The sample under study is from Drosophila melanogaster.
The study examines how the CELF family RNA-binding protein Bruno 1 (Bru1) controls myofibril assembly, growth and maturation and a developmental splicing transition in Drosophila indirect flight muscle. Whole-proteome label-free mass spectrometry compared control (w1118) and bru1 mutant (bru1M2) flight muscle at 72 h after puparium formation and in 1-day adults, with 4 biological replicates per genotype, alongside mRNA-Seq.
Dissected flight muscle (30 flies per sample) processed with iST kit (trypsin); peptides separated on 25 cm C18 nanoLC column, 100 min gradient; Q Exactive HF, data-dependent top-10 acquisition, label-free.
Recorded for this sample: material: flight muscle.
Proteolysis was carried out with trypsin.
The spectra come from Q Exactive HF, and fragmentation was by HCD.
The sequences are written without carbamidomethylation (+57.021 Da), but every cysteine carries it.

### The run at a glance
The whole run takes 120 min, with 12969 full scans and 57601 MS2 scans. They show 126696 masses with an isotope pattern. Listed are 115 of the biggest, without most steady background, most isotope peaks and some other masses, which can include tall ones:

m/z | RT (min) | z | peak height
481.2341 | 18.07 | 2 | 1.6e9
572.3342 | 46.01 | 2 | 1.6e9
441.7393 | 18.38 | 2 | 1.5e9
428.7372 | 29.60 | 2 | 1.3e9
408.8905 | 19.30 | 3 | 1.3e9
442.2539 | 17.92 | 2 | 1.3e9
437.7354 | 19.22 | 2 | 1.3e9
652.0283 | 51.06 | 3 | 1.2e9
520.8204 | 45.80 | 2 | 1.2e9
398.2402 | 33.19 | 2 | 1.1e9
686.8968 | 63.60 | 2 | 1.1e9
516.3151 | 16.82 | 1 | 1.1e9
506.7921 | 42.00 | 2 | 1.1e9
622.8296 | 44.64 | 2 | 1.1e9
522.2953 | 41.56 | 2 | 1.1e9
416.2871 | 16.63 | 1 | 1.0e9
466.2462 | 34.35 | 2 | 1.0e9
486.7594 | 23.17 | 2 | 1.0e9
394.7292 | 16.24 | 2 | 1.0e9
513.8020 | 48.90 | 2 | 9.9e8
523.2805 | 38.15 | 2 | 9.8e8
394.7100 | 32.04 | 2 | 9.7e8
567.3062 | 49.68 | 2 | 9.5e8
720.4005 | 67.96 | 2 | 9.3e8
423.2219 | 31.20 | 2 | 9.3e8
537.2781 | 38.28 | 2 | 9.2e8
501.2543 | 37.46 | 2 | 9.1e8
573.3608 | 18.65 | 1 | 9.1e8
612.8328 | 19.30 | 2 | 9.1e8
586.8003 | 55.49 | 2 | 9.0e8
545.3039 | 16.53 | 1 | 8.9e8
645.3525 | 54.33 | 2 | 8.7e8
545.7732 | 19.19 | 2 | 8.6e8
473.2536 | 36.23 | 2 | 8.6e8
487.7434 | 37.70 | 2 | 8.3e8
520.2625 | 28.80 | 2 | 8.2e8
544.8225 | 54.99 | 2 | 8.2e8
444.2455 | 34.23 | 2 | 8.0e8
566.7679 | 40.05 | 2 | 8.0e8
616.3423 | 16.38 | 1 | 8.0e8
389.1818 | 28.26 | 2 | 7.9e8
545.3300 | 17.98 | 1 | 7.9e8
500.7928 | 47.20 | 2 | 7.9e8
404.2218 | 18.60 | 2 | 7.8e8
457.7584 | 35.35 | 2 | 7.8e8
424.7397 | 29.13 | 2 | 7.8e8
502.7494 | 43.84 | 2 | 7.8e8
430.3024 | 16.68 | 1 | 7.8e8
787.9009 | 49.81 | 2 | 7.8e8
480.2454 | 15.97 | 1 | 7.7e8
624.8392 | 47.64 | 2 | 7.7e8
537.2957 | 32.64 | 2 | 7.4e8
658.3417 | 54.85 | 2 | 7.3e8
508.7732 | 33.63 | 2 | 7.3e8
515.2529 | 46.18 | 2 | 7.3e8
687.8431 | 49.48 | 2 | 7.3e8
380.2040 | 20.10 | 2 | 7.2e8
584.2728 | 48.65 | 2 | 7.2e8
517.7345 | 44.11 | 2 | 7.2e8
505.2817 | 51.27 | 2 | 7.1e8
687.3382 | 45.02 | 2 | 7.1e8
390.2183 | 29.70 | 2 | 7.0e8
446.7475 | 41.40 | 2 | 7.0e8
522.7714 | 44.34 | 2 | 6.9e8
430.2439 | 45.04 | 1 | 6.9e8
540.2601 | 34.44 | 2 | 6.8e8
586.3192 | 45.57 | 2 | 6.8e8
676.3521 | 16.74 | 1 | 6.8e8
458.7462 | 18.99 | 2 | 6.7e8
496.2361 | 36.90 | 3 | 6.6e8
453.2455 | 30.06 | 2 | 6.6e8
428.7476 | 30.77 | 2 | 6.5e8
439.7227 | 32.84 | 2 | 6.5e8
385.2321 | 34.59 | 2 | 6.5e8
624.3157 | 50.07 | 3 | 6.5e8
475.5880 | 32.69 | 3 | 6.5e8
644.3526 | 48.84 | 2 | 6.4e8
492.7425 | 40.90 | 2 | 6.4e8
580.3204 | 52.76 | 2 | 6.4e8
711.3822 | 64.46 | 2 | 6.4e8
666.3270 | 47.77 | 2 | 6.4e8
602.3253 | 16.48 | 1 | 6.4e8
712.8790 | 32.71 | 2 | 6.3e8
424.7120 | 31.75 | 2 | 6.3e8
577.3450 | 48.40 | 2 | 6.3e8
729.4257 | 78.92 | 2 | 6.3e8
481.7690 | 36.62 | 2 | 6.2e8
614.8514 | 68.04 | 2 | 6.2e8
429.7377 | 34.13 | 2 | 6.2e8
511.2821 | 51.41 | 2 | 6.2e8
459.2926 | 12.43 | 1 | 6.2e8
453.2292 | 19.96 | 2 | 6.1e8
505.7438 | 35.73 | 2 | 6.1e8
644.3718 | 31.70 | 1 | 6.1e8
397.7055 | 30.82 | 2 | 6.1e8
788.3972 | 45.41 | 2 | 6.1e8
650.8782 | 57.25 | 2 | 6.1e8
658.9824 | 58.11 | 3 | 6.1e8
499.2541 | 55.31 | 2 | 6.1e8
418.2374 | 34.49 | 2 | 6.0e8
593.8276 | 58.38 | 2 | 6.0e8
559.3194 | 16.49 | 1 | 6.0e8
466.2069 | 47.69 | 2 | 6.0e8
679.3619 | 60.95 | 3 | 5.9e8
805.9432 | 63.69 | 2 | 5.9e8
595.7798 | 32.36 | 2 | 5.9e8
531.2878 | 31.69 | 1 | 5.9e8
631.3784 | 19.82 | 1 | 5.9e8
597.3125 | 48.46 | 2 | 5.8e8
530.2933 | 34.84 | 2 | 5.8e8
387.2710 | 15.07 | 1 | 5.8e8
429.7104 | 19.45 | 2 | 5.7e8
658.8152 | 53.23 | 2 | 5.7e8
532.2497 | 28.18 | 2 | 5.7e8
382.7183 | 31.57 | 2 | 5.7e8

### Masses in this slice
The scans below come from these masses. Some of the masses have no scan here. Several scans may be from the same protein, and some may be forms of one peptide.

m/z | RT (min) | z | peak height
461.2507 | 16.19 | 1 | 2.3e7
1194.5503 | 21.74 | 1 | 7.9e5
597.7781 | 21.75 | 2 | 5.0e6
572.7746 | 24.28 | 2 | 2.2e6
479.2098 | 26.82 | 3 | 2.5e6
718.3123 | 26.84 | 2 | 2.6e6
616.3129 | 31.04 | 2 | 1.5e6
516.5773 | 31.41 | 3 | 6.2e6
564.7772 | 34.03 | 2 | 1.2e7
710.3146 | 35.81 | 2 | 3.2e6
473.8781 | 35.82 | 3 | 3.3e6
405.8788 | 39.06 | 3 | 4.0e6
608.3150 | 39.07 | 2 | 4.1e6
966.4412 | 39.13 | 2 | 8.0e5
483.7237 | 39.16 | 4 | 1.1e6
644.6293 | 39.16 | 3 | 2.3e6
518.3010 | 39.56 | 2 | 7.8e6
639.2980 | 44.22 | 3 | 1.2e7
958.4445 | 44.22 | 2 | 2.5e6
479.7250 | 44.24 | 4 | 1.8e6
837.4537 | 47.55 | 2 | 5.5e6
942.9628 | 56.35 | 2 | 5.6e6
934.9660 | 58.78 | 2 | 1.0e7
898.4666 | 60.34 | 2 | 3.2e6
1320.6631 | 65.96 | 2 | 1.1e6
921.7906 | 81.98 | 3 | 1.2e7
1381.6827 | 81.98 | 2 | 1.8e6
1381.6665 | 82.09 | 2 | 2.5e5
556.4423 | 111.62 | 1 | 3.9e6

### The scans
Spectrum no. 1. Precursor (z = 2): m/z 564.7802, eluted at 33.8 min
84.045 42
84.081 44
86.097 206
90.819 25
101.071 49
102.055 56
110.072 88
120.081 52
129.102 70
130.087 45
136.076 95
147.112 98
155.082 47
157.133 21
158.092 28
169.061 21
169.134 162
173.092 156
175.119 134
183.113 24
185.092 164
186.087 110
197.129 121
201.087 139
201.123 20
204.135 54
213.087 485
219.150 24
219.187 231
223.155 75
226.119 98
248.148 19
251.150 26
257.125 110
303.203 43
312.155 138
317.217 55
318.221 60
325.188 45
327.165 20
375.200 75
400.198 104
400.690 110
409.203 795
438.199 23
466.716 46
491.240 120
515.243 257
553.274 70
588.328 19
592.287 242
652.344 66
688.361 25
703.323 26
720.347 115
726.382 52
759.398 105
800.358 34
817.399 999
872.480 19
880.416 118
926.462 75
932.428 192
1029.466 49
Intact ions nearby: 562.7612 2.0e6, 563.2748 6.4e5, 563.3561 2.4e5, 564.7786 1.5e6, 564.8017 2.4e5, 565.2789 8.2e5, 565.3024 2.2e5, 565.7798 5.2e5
Top hit: VPDPQTGQMR [99%]
From: Proline dehydrogenase 1, mitochondrial (slgA, Q04499)
Fragment matches: 175.119 y1 +R, 491.240 y4 +GQM, 592.287 y5 +T, 720.347 y6 +Q, 817.399 y7 +P, 932.428 y8 +D, 466.716 y8^2, 515.243 y9^2 +P, 197.129 b2 +VP, 312.155 b3 +D, 158.092 y1-NH3, 703.323 y6-NH3, 400.198 y7-H2O^2, 400.690 y7-NH3^2, 169.134 a2, 185.092 internal-PD-CO, 186.087 internal-GQ, 213.087 internal-PD, 226.119 internal-PQ, 327.165 internal-PQT, 438.199 internal-PDPQ, 84.045 immonium Q-NH3, 101.071 immonium Q

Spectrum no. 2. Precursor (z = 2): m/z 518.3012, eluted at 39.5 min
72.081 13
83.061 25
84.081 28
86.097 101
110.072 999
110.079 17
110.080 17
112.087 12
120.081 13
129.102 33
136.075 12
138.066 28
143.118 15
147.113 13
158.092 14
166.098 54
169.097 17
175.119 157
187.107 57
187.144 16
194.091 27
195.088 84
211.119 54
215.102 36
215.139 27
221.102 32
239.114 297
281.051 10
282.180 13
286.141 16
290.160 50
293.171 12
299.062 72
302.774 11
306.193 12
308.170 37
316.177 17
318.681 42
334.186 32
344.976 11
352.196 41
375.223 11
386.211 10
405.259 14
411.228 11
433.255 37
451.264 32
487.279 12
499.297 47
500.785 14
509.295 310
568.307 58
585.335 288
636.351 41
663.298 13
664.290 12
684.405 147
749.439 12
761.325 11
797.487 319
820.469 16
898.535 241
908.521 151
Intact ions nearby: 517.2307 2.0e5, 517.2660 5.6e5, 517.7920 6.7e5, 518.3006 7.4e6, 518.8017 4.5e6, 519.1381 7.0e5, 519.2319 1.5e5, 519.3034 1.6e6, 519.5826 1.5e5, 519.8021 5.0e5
Top hit: HTIVPALER [99%]
From: Proline dehydrogenase 1, mitochondrial (slgA, Q04499)
Fragment matches: 175.119 y1 +R, 585.335 y5, 293.171 y5^2, 684.405 y6 +V, 797.487 y7 +I, 898.535 y8 +T, 239.114 b2 +HT, 352.196 b3 +I, 451.264 b4 +V, 158.092 y1-NH3, 568.307 y5-NH3, 221.102 b2-H2O, 334.186 b3-H2O, 433.255 b4-H2O, 211.119 a2, 509.295 prec-H2O^2, 169.097 internal-PA, 187.144 internal-TI-CO, 215.139 internal-TI, 282.180 internal-PAL, 72.081 immonium V, 86.097 immonium L/I, 110.072 immonium H, 112.087 immonium R-NH3

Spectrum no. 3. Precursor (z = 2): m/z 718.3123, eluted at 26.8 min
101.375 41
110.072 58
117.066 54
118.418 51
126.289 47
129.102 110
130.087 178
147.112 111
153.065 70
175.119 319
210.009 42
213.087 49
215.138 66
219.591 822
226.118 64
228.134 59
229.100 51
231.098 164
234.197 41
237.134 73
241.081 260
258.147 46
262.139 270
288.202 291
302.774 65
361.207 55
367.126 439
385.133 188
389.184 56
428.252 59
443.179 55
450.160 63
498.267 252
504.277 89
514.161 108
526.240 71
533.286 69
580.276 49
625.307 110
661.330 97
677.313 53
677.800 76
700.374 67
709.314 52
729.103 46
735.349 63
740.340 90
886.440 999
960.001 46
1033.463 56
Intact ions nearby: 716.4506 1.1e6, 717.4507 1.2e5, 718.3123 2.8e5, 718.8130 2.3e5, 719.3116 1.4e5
Top hit: EEGSM[+15.9949]PQYHVDK [99%]
From: Proline dehydrogenase 1, mitochondrial (slgA, Q04499)
Fragment matches: 147.112 y1 +K, 262.139 y2 +D, 361.207 y3 +V, 498.267 y4 +H, 661.330 y5 +Y, 886.440 y7 +PQ, 1033.463 y8 +M[+15.9949], 129.102 y1-H2O, 130.087 y1-NH3, 241.081 b2-H2O, 385.133 b4-H2O, 231.098 a2, 226.118 internal-PQ, 237.134 internal-HV, 526.240 internal-PQYH, 625.307 internal-PQYHV, 110.072 immonium H

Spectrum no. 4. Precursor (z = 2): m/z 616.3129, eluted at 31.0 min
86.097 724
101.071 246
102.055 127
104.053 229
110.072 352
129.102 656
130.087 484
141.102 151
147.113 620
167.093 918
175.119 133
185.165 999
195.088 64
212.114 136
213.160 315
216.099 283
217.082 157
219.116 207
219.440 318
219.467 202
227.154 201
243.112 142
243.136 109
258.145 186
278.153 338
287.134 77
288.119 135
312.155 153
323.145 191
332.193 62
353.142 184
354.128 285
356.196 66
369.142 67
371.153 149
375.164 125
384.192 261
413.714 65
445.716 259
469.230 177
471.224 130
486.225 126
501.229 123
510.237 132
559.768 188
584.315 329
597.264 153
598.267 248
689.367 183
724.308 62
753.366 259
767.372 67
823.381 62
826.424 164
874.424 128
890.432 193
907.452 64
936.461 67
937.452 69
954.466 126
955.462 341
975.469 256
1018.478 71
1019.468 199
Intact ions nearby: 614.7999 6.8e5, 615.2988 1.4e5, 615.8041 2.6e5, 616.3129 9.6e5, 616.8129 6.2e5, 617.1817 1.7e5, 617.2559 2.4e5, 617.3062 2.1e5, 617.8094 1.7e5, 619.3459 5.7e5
Top hit: LVEHNM[+15.9949]TLMK [99%]
From: Proline dehydrogenase 1, mitochondrial (slgA, Q04499)
Fragment matches: 147.113 y1 +K, 278.153 y2 +M, 753.366 y6, 890.432 y7 +H, 445.716 y7^2, 1019.468 y8 +E, 510.237 y8^2, 559.768 y9^2 +V, 213.160 b2 +LV, 954.466 b8, 129.102 y1-H2O, 130.087 y1-NH3, 689.367 y6-CH4SO, 826.424 y7-CH4SO, 413.714 y7-CH4SO^2, 955.462 y8-CH4SO, 501.229 y8-H2O^2, 823.381 b7-H2O, 936.461 b8-H2O, 937.452 b8-NH3, 469.230 b8-NH3^2, 185.165 a2, 584.315 prec-CH4SO^2, 86.097 immonium L/I, 102.055 immonium E, 104.053 immonium M, 110.072 immonium H

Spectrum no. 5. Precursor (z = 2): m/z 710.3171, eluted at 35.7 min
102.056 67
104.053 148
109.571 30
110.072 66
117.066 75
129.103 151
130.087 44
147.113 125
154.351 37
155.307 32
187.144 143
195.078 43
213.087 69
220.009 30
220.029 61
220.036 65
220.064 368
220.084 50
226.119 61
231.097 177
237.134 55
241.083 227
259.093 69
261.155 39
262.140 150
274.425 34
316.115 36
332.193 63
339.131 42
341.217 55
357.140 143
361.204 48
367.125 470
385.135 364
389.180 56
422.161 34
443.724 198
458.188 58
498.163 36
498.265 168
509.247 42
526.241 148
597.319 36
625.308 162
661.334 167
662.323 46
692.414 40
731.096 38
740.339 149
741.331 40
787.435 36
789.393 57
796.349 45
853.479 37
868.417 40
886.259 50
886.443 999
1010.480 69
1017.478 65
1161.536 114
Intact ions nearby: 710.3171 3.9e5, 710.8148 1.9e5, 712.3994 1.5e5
Against scan 3, this peptide measures about 15.99 Da lighter. Recurring here: scan 3's y1, y2, y3, y4, y5 and y7. Moved by the same mass: scan 3's y8 to 1017.478.
Top hit: EEGSMPQYHVDK [99%]
From: Proline dehydrogenase 1, mitochondrial (slgA, Q04499)
Fragment matches: 147.113 y1 +K, 262.140 y2 +D, 361.204 y3 +V, 498.265 y4 +H, 661.334 y5 +Y, 789.393 y6 +Q, 886.443 y7 +P, 443.724 y7^2, 1017.478 y8 +M, 509.247 y8^2, 1161.536 y10 +GS, 259.093 b2 +EE, 316.115 b3 +G, 129.103 y1-H2O, 130.087 y1-NH3, 241.083 b2-H2O, 385.135 b4-H2O, 102.056 a1, 231.097 a2, 226.119 internal-PQ, 237.134 internal-HV, 389.180 internal-PQY, 526.241 internal-PQYH, 625.308 internal-PQYHV, 740.339 internal-PQYHVD, 104.053 immonium M, 110.072 immonium H

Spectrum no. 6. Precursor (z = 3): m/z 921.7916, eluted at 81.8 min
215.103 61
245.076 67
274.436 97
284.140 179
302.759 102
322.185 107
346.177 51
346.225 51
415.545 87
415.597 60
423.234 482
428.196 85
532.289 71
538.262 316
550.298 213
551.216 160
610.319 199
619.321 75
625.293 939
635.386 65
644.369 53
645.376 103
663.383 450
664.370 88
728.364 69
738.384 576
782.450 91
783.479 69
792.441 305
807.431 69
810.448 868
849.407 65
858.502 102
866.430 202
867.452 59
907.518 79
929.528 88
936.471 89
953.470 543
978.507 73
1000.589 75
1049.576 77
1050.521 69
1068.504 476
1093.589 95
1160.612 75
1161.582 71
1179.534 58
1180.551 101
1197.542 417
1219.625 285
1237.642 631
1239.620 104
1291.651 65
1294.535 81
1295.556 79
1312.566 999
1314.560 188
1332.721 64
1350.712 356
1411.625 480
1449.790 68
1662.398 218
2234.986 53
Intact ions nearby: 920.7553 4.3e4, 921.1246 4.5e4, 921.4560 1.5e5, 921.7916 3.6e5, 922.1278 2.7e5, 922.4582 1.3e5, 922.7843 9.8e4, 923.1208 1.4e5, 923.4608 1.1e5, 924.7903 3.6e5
Top hit: EGILHLFPWSGIVDEDSQLSDTFR via the M+2 peak [99%]
From: Proline dehydrogenase 1, mitochondrial (slgA, Q04499)
Fragment matches: 322.185 y2 +FR, 423.234 y3 +T, 538.262 y4 +D, 625.293 y5 +S, 738.384 y6 +L, 866.430 y7 +Q, 953.470 y8 +S, 1068.504 y9 +D, 1197.542 y10 +E, 1312.566 y11 +D, 1411.625 y12 +V, 550.298 b5, 663.383 b6 +L, 810.448 b7 +F, 907.518 b8 +P, 1093.589 b9 +W, 1237.642 b11 +SG, 619.321 b11^2, 1350.712 b12 +I, 1449.790 b13 +V, 849.407 y7-NH3, 1179.534 y10-H2O, 1294.535 y11-H2O, 1295.556 y11-NH3, 532.289 b5-H2O, 645.376 b6-H2O, 792.441 b7-H2O, 1219.625 b11-H2O, 610.319 b11-H2O^2, 1332.721 b12-H2O, 635.386 a6, 215.103 internal-VD, 245.076 internal-DE, 284.140 internal-PW, 428.196 internal-PWSG

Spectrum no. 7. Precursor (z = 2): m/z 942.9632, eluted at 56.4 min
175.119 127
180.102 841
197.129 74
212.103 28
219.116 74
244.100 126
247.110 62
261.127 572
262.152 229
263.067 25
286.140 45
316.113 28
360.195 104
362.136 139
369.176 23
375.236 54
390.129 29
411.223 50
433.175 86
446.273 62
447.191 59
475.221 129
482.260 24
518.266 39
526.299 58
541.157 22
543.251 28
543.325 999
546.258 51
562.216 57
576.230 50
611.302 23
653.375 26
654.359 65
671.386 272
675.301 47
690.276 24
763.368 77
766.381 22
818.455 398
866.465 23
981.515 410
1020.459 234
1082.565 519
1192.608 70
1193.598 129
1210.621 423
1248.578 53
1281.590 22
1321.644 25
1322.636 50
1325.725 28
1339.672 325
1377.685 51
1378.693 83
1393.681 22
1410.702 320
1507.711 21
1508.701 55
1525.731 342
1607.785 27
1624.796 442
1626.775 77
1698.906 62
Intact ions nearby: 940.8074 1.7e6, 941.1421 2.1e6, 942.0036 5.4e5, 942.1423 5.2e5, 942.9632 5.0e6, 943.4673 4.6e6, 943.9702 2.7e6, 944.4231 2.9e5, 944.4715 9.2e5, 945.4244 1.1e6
Top hit: IM[+15.9949]VDAEQTYFQPAISR [99%]
From: Proline dehydrogenase 1, mitochondrial (slgA, Q04499)
Fragment matches: 175.119 y1 +R, 262.152 y2 +S, 375.236 y3 +I, 446.273 y4 +A, 543.325 y5 +P, 671.386 y6 +Q, 818.455 y7 +F, 981.515 y8 +Y, 1082.565 y9 +T, 1210.621 y10 +Q, 1339.672 y11 +E, 1410.702 y12 +A, 1525.731 y13 +D, 763.368 y13^2, 1624.796 y14 +V, 261.127 b2 +IM[+15.9949], 360.195 b3 +V, 475.221 b4 +D, 546.258 b5 +A, 675.301 b6 +E, 526.299 y5-NH3, 653.375 y6-H2O, 654.359 y6-NH3, 482.260 y8-H2O^2, 1192.608 y10-H2O, 1193.598 y10-NH3, 1321.644 y11-H2O, 1322.636 y11-NH3, 1393.681 y12-NH3, 1507.711 y13-H2O, 1508.701 y13-NH3, 1607.785 y14-NH3, 197.129 b2-CH4SO, 411.223 b4-CH4SO, 611.302 b6-CH4SO, 518.266 a5, 219.116 internal-M[+15.9949]V-CO, 247.110 internal-M[+15.9949]V, 286.140 internal-VDA, 316.113 internal-DAE, 362.136 internal-M[+15.9949]VD, 433.175 internal-M[+15.9949]VDA

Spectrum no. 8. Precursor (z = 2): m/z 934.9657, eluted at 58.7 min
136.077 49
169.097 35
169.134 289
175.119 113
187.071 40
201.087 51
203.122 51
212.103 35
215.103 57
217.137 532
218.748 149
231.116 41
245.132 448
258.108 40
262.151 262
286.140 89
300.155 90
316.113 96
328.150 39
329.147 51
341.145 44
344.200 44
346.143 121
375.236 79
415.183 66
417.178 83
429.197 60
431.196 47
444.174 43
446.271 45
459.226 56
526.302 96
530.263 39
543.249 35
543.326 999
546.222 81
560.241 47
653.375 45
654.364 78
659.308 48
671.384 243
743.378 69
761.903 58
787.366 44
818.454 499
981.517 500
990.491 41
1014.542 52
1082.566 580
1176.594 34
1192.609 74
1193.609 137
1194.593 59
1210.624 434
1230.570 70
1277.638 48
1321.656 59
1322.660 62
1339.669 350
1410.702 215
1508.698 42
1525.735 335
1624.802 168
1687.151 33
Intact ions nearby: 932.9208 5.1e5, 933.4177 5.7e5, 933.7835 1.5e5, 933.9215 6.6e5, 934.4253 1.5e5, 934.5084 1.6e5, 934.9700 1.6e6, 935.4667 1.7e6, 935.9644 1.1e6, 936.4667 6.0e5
Compared with scan 7, this peptide measures about 16.00 Da lighter. Recurring here: that scan's y7, y8, y9, y10, y11, y12, y13 and y14. Shifted by that mass: scan 7's b2 to 245.132, b3 to 344.200, b4 to 459.226, b5 to 530.263, b6 to 659.308.
Top hit: IMVDAEQTYFQPAISR [99%]
From: Proline dehydrogenase 1, mitochondrial (slgA, Q04499)
Fragment matches: 175.119 y1 +R, 262.151 y2 +S, 375.236 y3 +I, 446.271 y4 +A, 543.326 y5 +P, 671.384 y6 +Q, 818.454 y7 +F, 981.517 y8 +Y, 1082.566 y9 +T, 1210.624 y10 +Q, 1339.669 y11 +E, 1410.702 y12 +A, 1525.735 y13 +D, 1624.802 y14 +V, 245.132 b2 +IM, 344.200 b3 +V, 459.226 b4 +D, 530.263 b5 +A, 659.308 b6 +E, 787.366 b7 +Q, 526.302 y5-NH3, 653.375 y6-H2O, 654.364 y6-NH3, 1192.609 y10-H2O, 1321.656 y11-H2O, 1508.698 y13-NH3, 217.137 a2, 169.097 internal-PA, 187.071 internal-DA, 201.087 internal-AE, 203.122 internal-MV-CO, 215.103 internal-VD, 231.116 internal-MV, 258.108 internal-EQ, 286.140 internal-VDA, 316.113 internal-DAE, 329.147 internal-AEQ, 346.143 internal-MVD, 415.183 internal-VDAE, 417.178 internal-MVDA, 444.174 internal-DAEQ, 136.077 immonium Y, 1322.660 y11-H2O iso1

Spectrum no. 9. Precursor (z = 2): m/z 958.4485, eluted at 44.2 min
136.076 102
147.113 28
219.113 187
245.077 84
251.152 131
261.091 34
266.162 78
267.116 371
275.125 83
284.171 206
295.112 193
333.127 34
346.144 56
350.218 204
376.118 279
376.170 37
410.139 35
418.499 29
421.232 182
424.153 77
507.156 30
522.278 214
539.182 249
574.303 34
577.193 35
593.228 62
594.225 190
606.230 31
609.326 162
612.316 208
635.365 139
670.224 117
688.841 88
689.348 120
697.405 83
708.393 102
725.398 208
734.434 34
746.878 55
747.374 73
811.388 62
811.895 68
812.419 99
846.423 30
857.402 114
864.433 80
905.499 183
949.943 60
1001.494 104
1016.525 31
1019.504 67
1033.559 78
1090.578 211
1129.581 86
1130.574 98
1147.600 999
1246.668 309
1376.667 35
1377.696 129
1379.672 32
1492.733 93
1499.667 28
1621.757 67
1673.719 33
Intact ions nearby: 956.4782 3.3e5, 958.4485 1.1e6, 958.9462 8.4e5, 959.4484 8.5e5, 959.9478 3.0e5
Top hit: YMEDMVGGQGNVLTHHK [99%]
From: Proline dehydrogenase 1, mitochondrial (slgA, Q04499)
Fragment matches: 147.113 y1 +K, 284.171 y2 +H, 421.232 y3 +H, 522.278 y4 +T, 635.365 y5 +L, 734.434 y6 +V, 905.499 y8 +GN, 1033.559 y9 +Q, 1090.578 y10 +G, 1147.600 y11 +G, 574.303 y11^2, 1246.668 y12 +V, 1377.696 y13 +M, 1492.733 y14 +D, 746.878 y14^2, 1621.757 y15 +E, 811.388 y15^2, 295.112 b2 +YM, 424.153 b3 +E, 539.182 b4 +D, 670.224 b5 +M, 266.162 y2-H2O, 1016.525 y9-NH3, 1129.581 y11-H2O, 1130.574 y11-NH3, 267.116 a2, 949.943 prec-NH3^2, 245.077 internal-ED, 261.091 internal-ME, 275.125 internal-HH, 346.144 internal-DMV, 376.118 internal-MED, 507.156 internal-MEDM, 136.076 immonium Y, 747.374 y14^2 iso1, 811.895 y15^2 iso1

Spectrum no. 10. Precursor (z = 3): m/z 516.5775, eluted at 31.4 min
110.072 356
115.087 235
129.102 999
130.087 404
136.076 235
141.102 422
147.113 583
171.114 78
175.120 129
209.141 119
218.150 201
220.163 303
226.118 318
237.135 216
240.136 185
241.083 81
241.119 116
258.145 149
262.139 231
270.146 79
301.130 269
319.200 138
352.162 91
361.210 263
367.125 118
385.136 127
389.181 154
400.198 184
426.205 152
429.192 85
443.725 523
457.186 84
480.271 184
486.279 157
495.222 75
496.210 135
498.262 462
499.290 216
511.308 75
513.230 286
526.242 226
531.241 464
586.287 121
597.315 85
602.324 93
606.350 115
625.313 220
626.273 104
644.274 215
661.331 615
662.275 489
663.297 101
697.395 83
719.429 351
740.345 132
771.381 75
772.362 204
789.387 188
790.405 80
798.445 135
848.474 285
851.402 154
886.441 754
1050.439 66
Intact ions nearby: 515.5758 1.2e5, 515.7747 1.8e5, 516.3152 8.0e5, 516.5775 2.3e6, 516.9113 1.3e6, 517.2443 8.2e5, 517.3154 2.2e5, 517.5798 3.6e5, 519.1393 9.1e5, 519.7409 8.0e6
Compared with scan 5, this peptide measures about 128.09 Da heavier. Recurring here: that scan's y1, y2, y3, y4, y5, y6, y7 and y7^2.
Top hit: KEEGSMPQYHVDK [99%]
From: Proline dehydrogenase 1, mitochondrial (slgA, Q04499)
Fragment matches: 147.113 y1 +K, 262.139 y2 +D, 361.210 y3 +V, 498.262 y4 +H, 661.331 y5 +Y, 789.387 y6 +Q, 886.441 y7 +P, 443.725 y7^2, 258.145 b2 +KE, 531.241 b5 +EGS, 662.275 b6 +M, 129.102 y1-H2O, 130.087 y1-NH3, 771.381 y6-H2O, 772.362 y6-NH3, 240.136 b2-H2O, 241.119 b2-NH3, 426.205 b4-H2O, 513.230 b5-H2O, 644.274 b6-H2O, 209.141 internal-HV-CO, 226.118 internal-PQ, 237.135 internal-HV, 301.130 internal-YH, 352.162 internal-HVD, 389.181 internal-PQY, 400.198 internal-YHV, 526.242 internal-PQYH, 625.313 internal-PQYHV, 110.072 immonium H, 136.076 immonium Y

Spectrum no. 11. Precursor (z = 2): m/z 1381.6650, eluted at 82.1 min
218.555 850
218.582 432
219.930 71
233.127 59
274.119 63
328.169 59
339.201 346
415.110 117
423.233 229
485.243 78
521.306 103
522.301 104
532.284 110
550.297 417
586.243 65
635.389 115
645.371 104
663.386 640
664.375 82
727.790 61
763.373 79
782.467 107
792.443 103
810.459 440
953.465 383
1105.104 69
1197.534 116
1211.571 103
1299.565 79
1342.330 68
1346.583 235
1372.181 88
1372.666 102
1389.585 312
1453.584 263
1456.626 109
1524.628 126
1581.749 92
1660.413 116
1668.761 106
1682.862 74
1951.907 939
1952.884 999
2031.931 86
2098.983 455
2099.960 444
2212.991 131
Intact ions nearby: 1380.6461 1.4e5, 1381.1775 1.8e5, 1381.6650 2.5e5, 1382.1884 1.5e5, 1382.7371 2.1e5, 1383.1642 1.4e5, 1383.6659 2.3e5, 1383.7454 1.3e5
Top hit: EGILHLFPWSGIVDEDSQLSDTFR via the M+1 peak [90%]
From: Proline dehydrogenase 1, mitochondrial (slgA, Q04499)
Fragment matches: 423.233 y3 +TFR, 953.465 y8, 1197.534 y10 +ED, 1581.749 y14, 1668.761 y15 +S, 1951.907 y17 +PW, 2098.983 y18 +F, 550.297 b5, 663.386 b6 +L, 810.459 b7 +F, 532.284 b5-H2O, 645.371 b6-H2O, 792.443 b7-H2O, 1211.571 b22-H2O^2, 522.301 a5, 635.389 a6, 1372.181 prec-H2O^2, 1372.666 prec-NH3^2, 274.119 internal-WS

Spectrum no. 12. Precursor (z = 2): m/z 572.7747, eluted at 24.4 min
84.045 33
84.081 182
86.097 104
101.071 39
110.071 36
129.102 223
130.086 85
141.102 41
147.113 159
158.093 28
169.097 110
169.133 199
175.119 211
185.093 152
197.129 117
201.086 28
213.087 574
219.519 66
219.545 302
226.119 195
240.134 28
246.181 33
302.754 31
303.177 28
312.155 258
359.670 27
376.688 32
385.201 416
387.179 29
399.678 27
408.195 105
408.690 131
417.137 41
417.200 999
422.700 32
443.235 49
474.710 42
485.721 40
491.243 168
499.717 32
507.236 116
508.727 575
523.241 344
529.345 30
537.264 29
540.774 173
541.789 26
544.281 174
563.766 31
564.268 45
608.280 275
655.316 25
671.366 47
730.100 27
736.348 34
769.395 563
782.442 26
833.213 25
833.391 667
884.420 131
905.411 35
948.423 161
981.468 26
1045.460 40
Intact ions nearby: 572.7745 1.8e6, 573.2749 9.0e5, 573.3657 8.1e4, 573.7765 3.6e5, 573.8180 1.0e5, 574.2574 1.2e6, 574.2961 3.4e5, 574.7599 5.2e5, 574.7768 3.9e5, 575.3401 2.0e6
Against scan 1, this peptide measures about 15.99 Da heavier. The peaks in common include that scan's b2, b3 and y1. Shifted by that mass: that scan's y4 to 507.236, y5 to 608.280, y6 to 736.348, y7 to 833.391, y8 to 948.423.
Top hit: VPDPQTGQM[+15.9949]R [99%]
From: Proline dehydrogenase 1, mitochondrial (slgA, Q04499)
Fragment matches: 175.119 y1 +R, 507.236 y4 +GQM[+15.9949], 608.280 y5 +T, 736.348 y6 +Q, 833.391 y7 +P, 417.200 y7^2, 948.423 y8 +D, 474.710 y8^2, 1045.460 y9 +P, 523.241 y9^2, 197.129 b2 +VP, 312.155 b3 +D, 537.264 b5 +PQ, 158.093 y1-NH3, 443.235 y4-CH4SO, 544.281 y5-CH4SO, 359.670 y6-H2O^2, 769.395 y7-CH4SO, 385.201 y7-CH4SO^2, 408.195 y7-H2O^2, 408.690 y7-NH3^2, 884.420 y8-CH4SO, 981.468 y9-CH4SO, 491.243 y9-CH4SO^2, 169.133 a2, 540.774 prec-CH4SO^2, 563.766 prec-H2O^2, 564.268 prec-NH3^2, 185.093 internal-PD-CO, 213.087 internal-PD, 226.119 internal-PQ, 84.045 immonium Q-NH3, 101.071 immonium Q

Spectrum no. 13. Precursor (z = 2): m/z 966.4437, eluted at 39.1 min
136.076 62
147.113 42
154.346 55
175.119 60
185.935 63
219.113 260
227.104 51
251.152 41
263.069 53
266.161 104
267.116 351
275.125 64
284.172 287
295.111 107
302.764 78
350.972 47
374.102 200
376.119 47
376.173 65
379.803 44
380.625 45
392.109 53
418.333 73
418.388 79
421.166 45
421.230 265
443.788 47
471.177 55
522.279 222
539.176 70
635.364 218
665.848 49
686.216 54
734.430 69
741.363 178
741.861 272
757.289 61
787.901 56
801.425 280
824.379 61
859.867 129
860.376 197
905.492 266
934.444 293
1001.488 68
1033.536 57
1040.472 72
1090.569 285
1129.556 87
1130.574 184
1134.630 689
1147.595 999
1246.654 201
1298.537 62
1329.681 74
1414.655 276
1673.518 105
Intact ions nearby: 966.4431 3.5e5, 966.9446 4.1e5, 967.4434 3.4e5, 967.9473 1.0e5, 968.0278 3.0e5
Relative to scan 9, this peptide measures about 15.99 Da heavier. The peaks in common include that scan's y3, y4, y5, y6, y8, y10, y11 and y12. Moved by the same mass: scan 9's b5 to 686.216.
Top hit: YMEDM[+15.9949]VGGQGNVLTHHK [99%]
From: Proline dehydrogenase 1, mitochondrial (slgA, Q04499)
Fragment matches: 147.113 y1 +K, 284.172 y2 +H, 421.230 y3 +H, 522.279 y4 +T, 635.364 y5 +L, 734.430 y6 +V, 905.492 y8 +GN, 1090.569 y10 +GQ, 1147.595 y11 +G, 1246.654 y12 +V, 295.111 b2 +YM, 539.176 b4 +ED, 686.216 b5 +M[+15.9949], 266.161 y2-H2O, 1130.574 y11-NH3, 267.116 a2, 934.444 prec-CH4SO^2, 263.069 internal-DM[+15.9949], 275.125 internal-HH, 374.102 internal-EDM[+15.9949]-H2O, 376.119 internal-MED, 376.173 internal-THH, 392.109 internal-EDM[+15.9949], 136.076 immonium Y

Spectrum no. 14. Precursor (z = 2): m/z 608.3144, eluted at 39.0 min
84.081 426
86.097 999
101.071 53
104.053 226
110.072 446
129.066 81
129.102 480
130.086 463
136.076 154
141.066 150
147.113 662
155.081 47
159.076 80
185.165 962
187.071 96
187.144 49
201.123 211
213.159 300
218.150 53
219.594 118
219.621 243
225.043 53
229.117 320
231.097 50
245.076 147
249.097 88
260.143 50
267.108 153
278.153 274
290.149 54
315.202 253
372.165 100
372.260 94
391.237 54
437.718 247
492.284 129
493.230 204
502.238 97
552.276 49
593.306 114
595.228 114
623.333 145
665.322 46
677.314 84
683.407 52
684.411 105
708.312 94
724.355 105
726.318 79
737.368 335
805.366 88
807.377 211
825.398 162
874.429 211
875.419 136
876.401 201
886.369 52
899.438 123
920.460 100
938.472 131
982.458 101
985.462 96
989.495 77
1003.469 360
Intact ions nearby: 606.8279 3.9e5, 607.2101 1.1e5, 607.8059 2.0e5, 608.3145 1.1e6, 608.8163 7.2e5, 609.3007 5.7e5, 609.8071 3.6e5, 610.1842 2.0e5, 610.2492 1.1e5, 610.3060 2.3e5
Against scan 4, the neutral mass is about 16.00 Da lighter. The peaks in common include that scan's b2, y1 and y2. Moved by the same mass, divided by the ion's charge: that scan's b8 to 938.472, y6 to 737.368, y7 to 874.429, y7^2 to 437.718, y8 to 1003.469.
Top hit: LVEHNMTLMK [99%]
From: Proline dehydrogenase 1, mitochondrial (slgA, Q04499)
Fragment matches: 147.113 y1 +K, 278.153 y2 +M, 391.237 y3 +L, 492.284 y4 +T, 737.368 y6 +NM, 874.429 y7 +H, 437.718 y7^2, 1003.469 y8 +E, 502.238 y8^2, 213.159 b2 +LV, 593.306 b5 +EHN, 825.398 b7 +MT, 938.472 b8 +L, 129.102 y1-H2O, 130.086 y1-NH3, 260.143 y2-H2O, 985.462 y8-H2O, 493.230 y8-H2O^2, 807.377 b7-H2O, 920.460 b8-H2O, 185.165 a2, 201.123 internal-VE-CO, 229.117 internal-VE, 249.097 internal-EH-H2O, 267.108 internal-EH, 84.081 immonium K-NH3, 86.097 immonium L/I, 104.053 immonium M, 110.072 immonium H

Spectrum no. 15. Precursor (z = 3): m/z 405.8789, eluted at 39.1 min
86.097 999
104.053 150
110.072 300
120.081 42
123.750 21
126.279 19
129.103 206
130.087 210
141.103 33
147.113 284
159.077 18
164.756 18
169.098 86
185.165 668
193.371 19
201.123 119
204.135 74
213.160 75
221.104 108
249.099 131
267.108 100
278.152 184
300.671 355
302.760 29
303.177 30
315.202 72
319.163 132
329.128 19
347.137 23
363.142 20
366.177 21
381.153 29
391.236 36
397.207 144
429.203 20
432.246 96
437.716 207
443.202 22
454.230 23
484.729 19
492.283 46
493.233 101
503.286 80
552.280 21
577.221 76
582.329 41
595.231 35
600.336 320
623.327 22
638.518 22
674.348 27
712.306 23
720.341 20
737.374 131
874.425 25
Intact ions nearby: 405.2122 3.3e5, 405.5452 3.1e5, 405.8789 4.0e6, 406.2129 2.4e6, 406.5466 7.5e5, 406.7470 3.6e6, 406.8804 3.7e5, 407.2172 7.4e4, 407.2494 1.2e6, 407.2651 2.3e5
Same neutral mass as scan 14, in a different charge state and at about the same time. Shared peaks include that scan's b2, y1, y2, y3, y4, y6, y7 and y7^2.
Top hit: LVEHNMTLMK [99%]
From: Proline dehydrogenase 1, mitochondrial (slgA, Q04499)
Fragment matches: 147.113 y1 +K, 278.152 y2 +M, 391.236 y3 +L, 492.283 y4 +T, 623.327 y5 +M, 737.374 y6 +N, 874.425 y7 +H, 437.716 y7^2, 213.160 b2 +LV, 129.103 y1-H2O, 130.087 y1-NH3, 720.341 y6-NH3, 429.203 y7-NH3^2, 493.233 y8-H2O^2, 185.165 a2, 249.099 internal-EH-H2O, 267.108 internal-EH, 329.128 internal-NMT-H2O, 347.137 internal-NMT, 363.142 internal-EHN-H2O, 366.177 internal-VEH, 381.153 internal-EHN, 86.097 immonium L/I, 104.053 immonium M, 110.072 immonium H

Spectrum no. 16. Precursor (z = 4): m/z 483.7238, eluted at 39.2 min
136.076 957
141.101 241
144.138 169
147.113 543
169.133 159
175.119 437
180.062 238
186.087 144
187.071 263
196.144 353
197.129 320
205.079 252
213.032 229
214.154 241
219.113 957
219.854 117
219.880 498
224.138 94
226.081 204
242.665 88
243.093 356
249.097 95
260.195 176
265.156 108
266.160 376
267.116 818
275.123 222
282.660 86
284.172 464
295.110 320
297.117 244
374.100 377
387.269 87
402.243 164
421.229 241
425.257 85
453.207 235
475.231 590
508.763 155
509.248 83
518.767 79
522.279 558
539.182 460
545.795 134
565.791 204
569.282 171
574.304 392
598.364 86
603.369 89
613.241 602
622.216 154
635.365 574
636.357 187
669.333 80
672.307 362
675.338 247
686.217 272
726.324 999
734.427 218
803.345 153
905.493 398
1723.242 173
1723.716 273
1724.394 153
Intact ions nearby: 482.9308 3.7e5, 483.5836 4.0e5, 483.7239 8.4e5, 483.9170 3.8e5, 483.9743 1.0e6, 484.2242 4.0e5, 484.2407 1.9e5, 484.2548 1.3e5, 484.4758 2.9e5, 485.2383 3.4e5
The same neutral mass as scan 13, in a different charge state and at about the same time. Shared peaks include scan 13's b5, y1, y2, y3, y4, y5, y6 and y8.
Top hit: YMEDM[+15.9949]VGGQGNVLTHHK [99%]
From: Proline dehydrogenase 1, mitochondrial (slgA, Q04499)
Fragment matches: 147.113 y1 +K, 284.172 y2 +H, 421.229 y3 +H, 522.279 y4 +T, 635.365 y5 +L, 734.427 y6 +V, 905.493 y8 +GN, 545.795 y10^2 +GQ, 574.304 y11^2 +G, 295.110 b2 +YM, 539.182 b4 +ED, 686.217 b5 +M[+15.9949], 266.160 y2-H2O, 508.763 y9-NH3^2, 565.791 y11-NH3^2, 622.216 b5-CH4SO, 267.116 a2, 136.076 immonium Y

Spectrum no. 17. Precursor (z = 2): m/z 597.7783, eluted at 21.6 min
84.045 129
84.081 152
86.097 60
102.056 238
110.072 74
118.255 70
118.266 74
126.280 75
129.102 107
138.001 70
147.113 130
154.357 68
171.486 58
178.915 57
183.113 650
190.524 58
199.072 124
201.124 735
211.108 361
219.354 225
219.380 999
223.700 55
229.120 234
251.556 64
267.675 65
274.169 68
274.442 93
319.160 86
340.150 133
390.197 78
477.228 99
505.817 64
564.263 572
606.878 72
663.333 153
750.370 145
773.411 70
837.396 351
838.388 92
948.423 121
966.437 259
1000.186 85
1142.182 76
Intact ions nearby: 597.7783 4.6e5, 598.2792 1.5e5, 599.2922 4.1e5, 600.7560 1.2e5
Top hit: EVESSVSSAGDK [99%]
From: Proline dehydrogenase 1, mitochondrial (slgA, Q04499)
Fragment matches: 147.113 y1 +K, 319.160 y3 +GD, 390.197 y4 +A, 477.228 y5 +S, 564.263 y6 +S, 663.333 y7 +V, 750.370 y8 +S, 837.396 y9 +S, 966.437 y10 +E, 229.120 b2 +EV, 129.102 y1-H2O, 948.423 y10-H2O, 211.108 b2-H2O, 340.150 b3-H2O, 102.056 a1, 201.124 a2, 84.045 immonium E-H2O, 84.081 immonium K-NH3

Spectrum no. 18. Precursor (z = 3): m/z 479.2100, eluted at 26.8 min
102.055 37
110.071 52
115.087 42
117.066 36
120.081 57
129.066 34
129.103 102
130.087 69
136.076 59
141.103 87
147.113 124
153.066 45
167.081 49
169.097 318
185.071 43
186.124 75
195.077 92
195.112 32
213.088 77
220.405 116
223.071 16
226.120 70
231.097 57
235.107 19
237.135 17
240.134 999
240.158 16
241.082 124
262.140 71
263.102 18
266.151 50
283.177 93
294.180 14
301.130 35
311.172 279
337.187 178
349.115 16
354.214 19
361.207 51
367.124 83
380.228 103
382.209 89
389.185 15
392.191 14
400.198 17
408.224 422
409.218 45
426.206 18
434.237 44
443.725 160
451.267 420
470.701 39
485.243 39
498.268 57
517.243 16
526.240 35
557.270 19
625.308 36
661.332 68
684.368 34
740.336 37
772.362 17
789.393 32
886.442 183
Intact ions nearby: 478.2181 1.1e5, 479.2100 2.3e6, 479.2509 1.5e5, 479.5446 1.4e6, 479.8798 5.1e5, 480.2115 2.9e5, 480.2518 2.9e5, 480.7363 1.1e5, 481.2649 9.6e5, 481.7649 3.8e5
The same neutral mass as scan 3, in a different charge state and at about the same time. Recurring here: scan 3's y1, y2, y3, y4, y5 and y7.
Top hit: EEGSM[+15.9949]PQYHVDK [99%]
From: Proline dehydrogenase 1, mitochondrial (slgA, Q04499)
Fragment matches: 147.113 y1 +K, 262.140 y2 +D, 361.207 y3 +V, 498.268 y4 +H, 661.332 y5 +Y, 789.393 y6 +Q, 886.442 y7 +P, 443.725 y7^2, 517.243 y8^2 +M[+15.9949], 129.103 y1-H2O, 130.087 y1-NH3, 772.362 y6-NH3, 485.243 y8-CH4SO^2, 241.082 b2-H2O, 102.055 a1, 231.097 a2, 389.185 internal-PQY, 400.198 internal-YHV, 526.240 internal-PQYH, 625.308 internal-PQYHV, 740.336 internal-PQYHVD, 110.071 immonium H, 136.076 immonium Y

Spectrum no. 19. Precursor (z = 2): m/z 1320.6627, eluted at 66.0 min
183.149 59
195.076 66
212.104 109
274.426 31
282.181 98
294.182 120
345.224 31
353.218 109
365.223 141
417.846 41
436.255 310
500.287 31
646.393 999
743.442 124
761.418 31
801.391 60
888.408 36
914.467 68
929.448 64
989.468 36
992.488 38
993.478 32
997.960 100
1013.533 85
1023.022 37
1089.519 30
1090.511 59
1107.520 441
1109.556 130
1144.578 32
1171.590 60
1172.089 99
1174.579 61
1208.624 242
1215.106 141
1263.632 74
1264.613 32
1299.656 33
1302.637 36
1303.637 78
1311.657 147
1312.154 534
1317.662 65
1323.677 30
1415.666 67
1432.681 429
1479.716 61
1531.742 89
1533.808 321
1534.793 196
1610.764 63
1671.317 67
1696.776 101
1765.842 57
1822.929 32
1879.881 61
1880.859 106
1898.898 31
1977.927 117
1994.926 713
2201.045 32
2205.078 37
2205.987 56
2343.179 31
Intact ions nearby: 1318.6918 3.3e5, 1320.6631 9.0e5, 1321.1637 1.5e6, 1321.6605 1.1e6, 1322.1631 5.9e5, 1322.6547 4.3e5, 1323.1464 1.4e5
Top hit: NPSPAGSPQRDPLDVSFNDPIAAFK [99%]
From: Proline dehydrogenase 1, mitochondrial (slgA, Q04499)
Fragment matches: 294.182 y2 +FK, 365.223 y3 +A, 436.255 y4 +A, 646.393 y6 +PI, 761.418 y7 +D, 1109.556 y10 +SFN, 1208.624 y11 +V, 1323.677 y12 +D, 1533.808 y14 +PL, 1171.590 y22^2, 1215.106 y23^2 +S, 1263.632 y24^2 +P, 212.104 b2 +NP, 992.488 b10, 1107.520 b11 +D, 1317.662 b13 +PL, 1432.681 b14 +D, 1531.742 b15 +V, 1765.842 b17 +SF, 1879.881 b18 +N, 1994.926 b19 +D, 997.960 b19^2, 2205.078 b21 +PI, 195.076 b2-NH3, 1089.519 b11-H2O, 1090.511 b11-NH3, 1299.656 b13-H2O, 1415.666 b14-NH3, 801.391 b16-NH3^2, 1977.927 b19-NH3, 989.468 b19-NH3^2, 1311.657 prec-H2O^2, 1312.154 prec-NH3^2, 282.181 internal-PIA, 353.218 internal-PIAA, 500.287 internal-PIAAF, 1172.089 y22^2 iso1

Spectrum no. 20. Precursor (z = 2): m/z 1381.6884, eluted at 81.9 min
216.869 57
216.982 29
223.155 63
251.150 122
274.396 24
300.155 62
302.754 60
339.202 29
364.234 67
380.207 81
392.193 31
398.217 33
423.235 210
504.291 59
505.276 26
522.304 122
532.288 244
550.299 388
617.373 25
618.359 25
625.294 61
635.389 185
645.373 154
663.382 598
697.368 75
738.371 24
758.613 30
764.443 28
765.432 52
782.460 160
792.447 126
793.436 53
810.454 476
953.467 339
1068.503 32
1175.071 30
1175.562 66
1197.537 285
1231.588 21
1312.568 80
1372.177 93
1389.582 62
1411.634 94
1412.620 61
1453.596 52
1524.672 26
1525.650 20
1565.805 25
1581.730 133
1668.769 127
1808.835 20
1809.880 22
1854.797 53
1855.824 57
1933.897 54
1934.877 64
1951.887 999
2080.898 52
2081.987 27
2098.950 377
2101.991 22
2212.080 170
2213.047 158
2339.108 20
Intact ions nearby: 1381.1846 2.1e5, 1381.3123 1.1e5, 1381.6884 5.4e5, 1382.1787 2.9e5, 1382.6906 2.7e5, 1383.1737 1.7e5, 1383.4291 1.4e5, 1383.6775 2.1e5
Top hit: EGILHLFPWSGIVDEDSQLSDTFR via the M+1 peak [99%]
From: Proline dehydrogenase 1, mitochondrial (slgA, Q04499)
Fragment matches: 423.235 y3 +TFR, 625.294 y5 +SD, 738.371 y6 +L, 953.467 y8 +SQ, 1068.503 y9 +D, 1197.537 y10 +E, 1312.568 y11 +D, 1411.634 y12 +V, 1581.730 y14 +GI, 1668.769 y15 +S, 1951.887 y17 +PW, 2098.950 y18 +F, 2212.080 y19 +L, 1175.071 y20^2 +H, 1231.588 y21^2 +L, 300.155 b3 +EGI, 550.299 b5 +LH, 663.382 b6 +L, 810.454 b7 +F, 2339.108 b21, 1933.897 y17-H2O, 1934.877 y17-NH3, 532.288 b5-H2O, 645.373 b6-H2O, 792.447 b7-H2O, 522.304 a5, 635.389 a6, 782.460 a7, 1372.177 prec-H2O^2, 223.155 internal-LH-CO, 251.150 internal-LH, 364.234 internal-ILH, 398.217 internal-HLF

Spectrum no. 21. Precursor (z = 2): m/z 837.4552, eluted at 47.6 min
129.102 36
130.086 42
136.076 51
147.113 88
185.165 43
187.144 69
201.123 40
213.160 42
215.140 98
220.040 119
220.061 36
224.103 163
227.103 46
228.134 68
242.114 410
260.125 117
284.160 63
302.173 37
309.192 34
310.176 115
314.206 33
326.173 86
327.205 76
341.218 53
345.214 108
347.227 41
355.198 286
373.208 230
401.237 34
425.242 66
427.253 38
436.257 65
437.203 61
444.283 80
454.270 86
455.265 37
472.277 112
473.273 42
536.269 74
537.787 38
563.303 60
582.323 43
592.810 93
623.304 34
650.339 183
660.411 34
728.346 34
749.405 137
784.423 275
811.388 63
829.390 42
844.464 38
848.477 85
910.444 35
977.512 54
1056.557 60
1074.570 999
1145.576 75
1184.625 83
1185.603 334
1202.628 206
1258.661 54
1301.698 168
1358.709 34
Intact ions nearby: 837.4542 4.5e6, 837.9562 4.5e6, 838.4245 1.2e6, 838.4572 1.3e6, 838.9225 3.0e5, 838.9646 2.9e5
Top hit: ASTLVQPEVVSSETVK [99%]
From: Proline dehydrogenase 1, mitochondrial (slgA, Q04499)
Fragment matches: 147.113 y1 +K, 347.227 y3 +TV, 563.303 y5 +SE, 650.339 y6 +S, 749.405 y7 +V, 848.477 y8 +V, 977.512 y9 +E, 1074.570 y10 +P, 537.787 y10^2, 1202.628 y11 +Q, 1301.698 y12 +V, 260.125 b3 +AST, 373.208 b4 +L, 472.277 b5 +V, 129.102 y1-H2O, 130.086 y1-NH3, 1056.557 y10-H2O, 1184.625 y11-H2O, 1185.603 y11-NH3, 592.810 y11-H2O^2, 242.114 b3-H2O, 355.198 b4-H2O, 454.270 b5-H2O, 582.323 b6-H2O, 345.214 a4, 444.283 a5, 185.165 internal-LV-CO, 187.144 internal-TL-CO, 201.123 internal-TV, 213.160 internal-LV, 215.140 internal-TL, 227.103 internal-PE, 228.134 internal-VQ, 284.160 internal-STL-H2O, 302.173 internal-STL, 314.206 internal-TLV, 326.173 internal-PEV, 341.218 internal-LVQ, 401.237 internal-STLV, 425.242 internal-PEVV

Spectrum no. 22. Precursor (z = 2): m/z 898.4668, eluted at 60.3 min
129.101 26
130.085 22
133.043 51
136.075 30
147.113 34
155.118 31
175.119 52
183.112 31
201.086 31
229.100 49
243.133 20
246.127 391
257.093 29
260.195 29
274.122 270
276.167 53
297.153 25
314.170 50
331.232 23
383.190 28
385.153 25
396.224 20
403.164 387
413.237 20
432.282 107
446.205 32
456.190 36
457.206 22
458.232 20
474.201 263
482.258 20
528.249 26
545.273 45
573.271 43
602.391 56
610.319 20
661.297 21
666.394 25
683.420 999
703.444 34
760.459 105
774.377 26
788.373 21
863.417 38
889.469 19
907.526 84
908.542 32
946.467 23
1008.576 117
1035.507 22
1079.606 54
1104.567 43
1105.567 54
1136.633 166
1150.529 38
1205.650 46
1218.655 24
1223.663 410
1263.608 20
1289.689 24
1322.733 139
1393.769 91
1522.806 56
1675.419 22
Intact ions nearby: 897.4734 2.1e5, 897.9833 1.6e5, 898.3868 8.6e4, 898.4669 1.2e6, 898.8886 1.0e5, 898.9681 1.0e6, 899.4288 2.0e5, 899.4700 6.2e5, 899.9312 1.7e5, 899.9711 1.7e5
Top hit: CLEAVSGATFGTGITAIK [99%]
From: a variant or close relative of Proline dehydrogenase 1, mitochondrial (slgA, Q04499)
Fragment matches: 147.113 y1 +K, 260.195 y2 +I, 331.232 y3 +A, 432.282 y4 +T, 602.391 y6 +GI, 703.444 y7 +T, 760.459 y8 +G, 907.526 y9 +F, 1008.576 y10 +T, 1079.606 y11 +A, 1136.633 y12 +G, 1223.663 y13 +S, 1322.733 y14 +V, 1393.769 y15 +A, 1522.806 y16 +E, 274.122 b2 +CL, 403.164 b3 +E, 474.201 b4 +A, 573.271 b5 +V, 129.101 y1-H2O, 130.085 y1-NH3, 1205.650 y13-H2O, 385.153 b3-H2O, 456.190 b4-H2O, 133.043 a1, 246.127 a2, 446.205 a4, 545.273 a5, 889.469 prec-H2O^2, 201.086 internal-EA, 243.133 internal-LE, 314.170 internal-LEA, 413.237 internal-LEAV

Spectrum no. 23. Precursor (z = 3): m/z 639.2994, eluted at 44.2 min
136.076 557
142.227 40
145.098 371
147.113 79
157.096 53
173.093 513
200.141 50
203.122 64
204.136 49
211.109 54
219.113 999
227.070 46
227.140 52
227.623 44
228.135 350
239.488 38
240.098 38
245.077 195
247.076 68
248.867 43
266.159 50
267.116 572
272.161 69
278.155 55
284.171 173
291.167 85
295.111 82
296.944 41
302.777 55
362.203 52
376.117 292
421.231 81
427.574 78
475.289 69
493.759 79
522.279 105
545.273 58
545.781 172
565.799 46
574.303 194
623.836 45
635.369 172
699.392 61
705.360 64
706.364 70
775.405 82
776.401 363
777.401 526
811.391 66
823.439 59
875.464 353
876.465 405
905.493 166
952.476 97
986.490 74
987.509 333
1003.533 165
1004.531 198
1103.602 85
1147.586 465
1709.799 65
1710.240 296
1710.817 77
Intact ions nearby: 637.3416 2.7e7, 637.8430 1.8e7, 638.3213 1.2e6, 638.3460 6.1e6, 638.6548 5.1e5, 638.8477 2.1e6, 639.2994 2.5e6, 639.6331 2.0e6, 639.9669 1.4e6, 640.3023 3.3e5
Same neutral mass as scan 9, in a different charge state and at about the same time. Shared peaks include that scan's y2, y3, y4, y5, y8, y11, y11^2 and y15^2.
Top hit: YMEDMVGGQGNVLTHHK [99%]
From: Proline dehydrogenase 1, mitochondrial (slgA, Q04499)
Fragment matches: 147.113 y1 +K, 284.171 y2 +H, 421.231 y3 +H, 522.279 y4 +T, 635.369 y5 +L, 905.493 y8 +GNV, 1147.586 y11 +GGQ, 574.303 y11^2, 623.836 y12^2 +V, 811.391 y15^2 +EDM, 295.111 b2 +YM, 266.159 y2-H2O, 267.116 a2, 376.117 internal-MED, 136.076 immonium Y

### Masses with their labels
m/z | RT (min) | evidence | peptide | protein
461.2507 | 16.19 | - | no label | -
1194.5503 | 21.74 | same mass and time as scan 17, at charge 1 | EVESSVSSAGDK | slgA
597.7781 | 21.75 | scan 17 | EVESSVSSAGDK | slgA
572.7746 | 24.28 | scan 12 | VPDPQTGQM[+15.9949]R | slgA
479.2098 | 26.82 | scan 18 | EEGSM[+15.9949]PQYHVDK | slgA
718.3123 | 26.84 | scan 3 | EEGSM[+15.9949]PQYHVDK | slgA
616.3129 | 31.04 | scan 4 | LVEHNM[+15.9949]TLMK | slgA
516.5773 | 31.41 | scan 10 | KEEGSMPQYHVDK | slgA
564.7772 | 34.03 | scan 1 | VPDPQTGQMR | slgA
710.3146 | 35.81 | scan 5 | EEGSMPQYHVDK | slgA
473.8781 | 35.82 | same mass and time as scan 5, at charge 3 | EEGSMPQYHVDK | slgA
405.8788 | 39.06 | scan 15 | LVEHNMTLMK | slgA
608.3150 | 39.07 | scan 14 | LVEHNMTLMK | slgA
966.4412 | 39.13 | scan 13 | YMEDM[+15.9949]VGGQGNVLTHHK | slgA
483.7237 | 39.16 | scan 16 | YMEDM[+15.9949]VGGQGNVLTHHK | slgA
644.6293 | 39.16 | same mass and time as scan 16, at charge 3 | YMEDM[+15.9949]VGGQGNVLTHHK | slgA
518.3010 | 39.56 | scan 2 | HTIVPALER | slgA
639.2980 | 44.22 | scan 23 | YMEDMVGGQGNVLTHHK | slgA
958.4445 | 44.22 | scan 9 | YMEDMVGGQGNVLTHHK | slgA
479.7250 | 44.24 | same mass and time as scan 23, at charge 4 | YMEDMVGGQGNVLTHHK | slgA
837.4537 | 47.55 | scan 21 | ASTLVQPEVVSSETVK | slgA
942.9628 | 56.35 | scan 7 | IM[+15.9949]VDAEQTYFQPAISR | slgA
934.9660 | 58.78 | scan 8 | IMVDAEQTYFQPAISR | slgA
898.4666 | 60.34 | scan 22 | CLEAVSGATFGTGITAIK | a variant or close relative of slgA
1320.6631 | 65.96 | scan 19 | NPSPAGSPQRDPLDVSFNDPIAAFK | slgA
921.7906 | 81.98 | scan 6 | EGILHLFPWSGIVDEDSQLSDTFR via the M+2 peak | slgA
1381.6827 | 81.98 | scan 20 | EGILHLFPWSGIVDEDSQLSDTFR via the M+1 peak | slgA
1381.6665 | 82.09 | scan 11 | EGILHLFPWSGIVDEDSQLSDTFR via the M+1 peak | slgA
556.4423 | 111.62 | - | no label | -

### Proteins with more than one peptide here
- Scans 1, 2, 3, 4, 5, 6, 7, 8, 9, 10, 11, 12, 13, 14, 15, 16, 17, 18, 19, 20, 21, 22 and 23: 12 peptides of Proline dehydrogenase 1, mitochondrial (slgA, Q04499) or of its close relatives.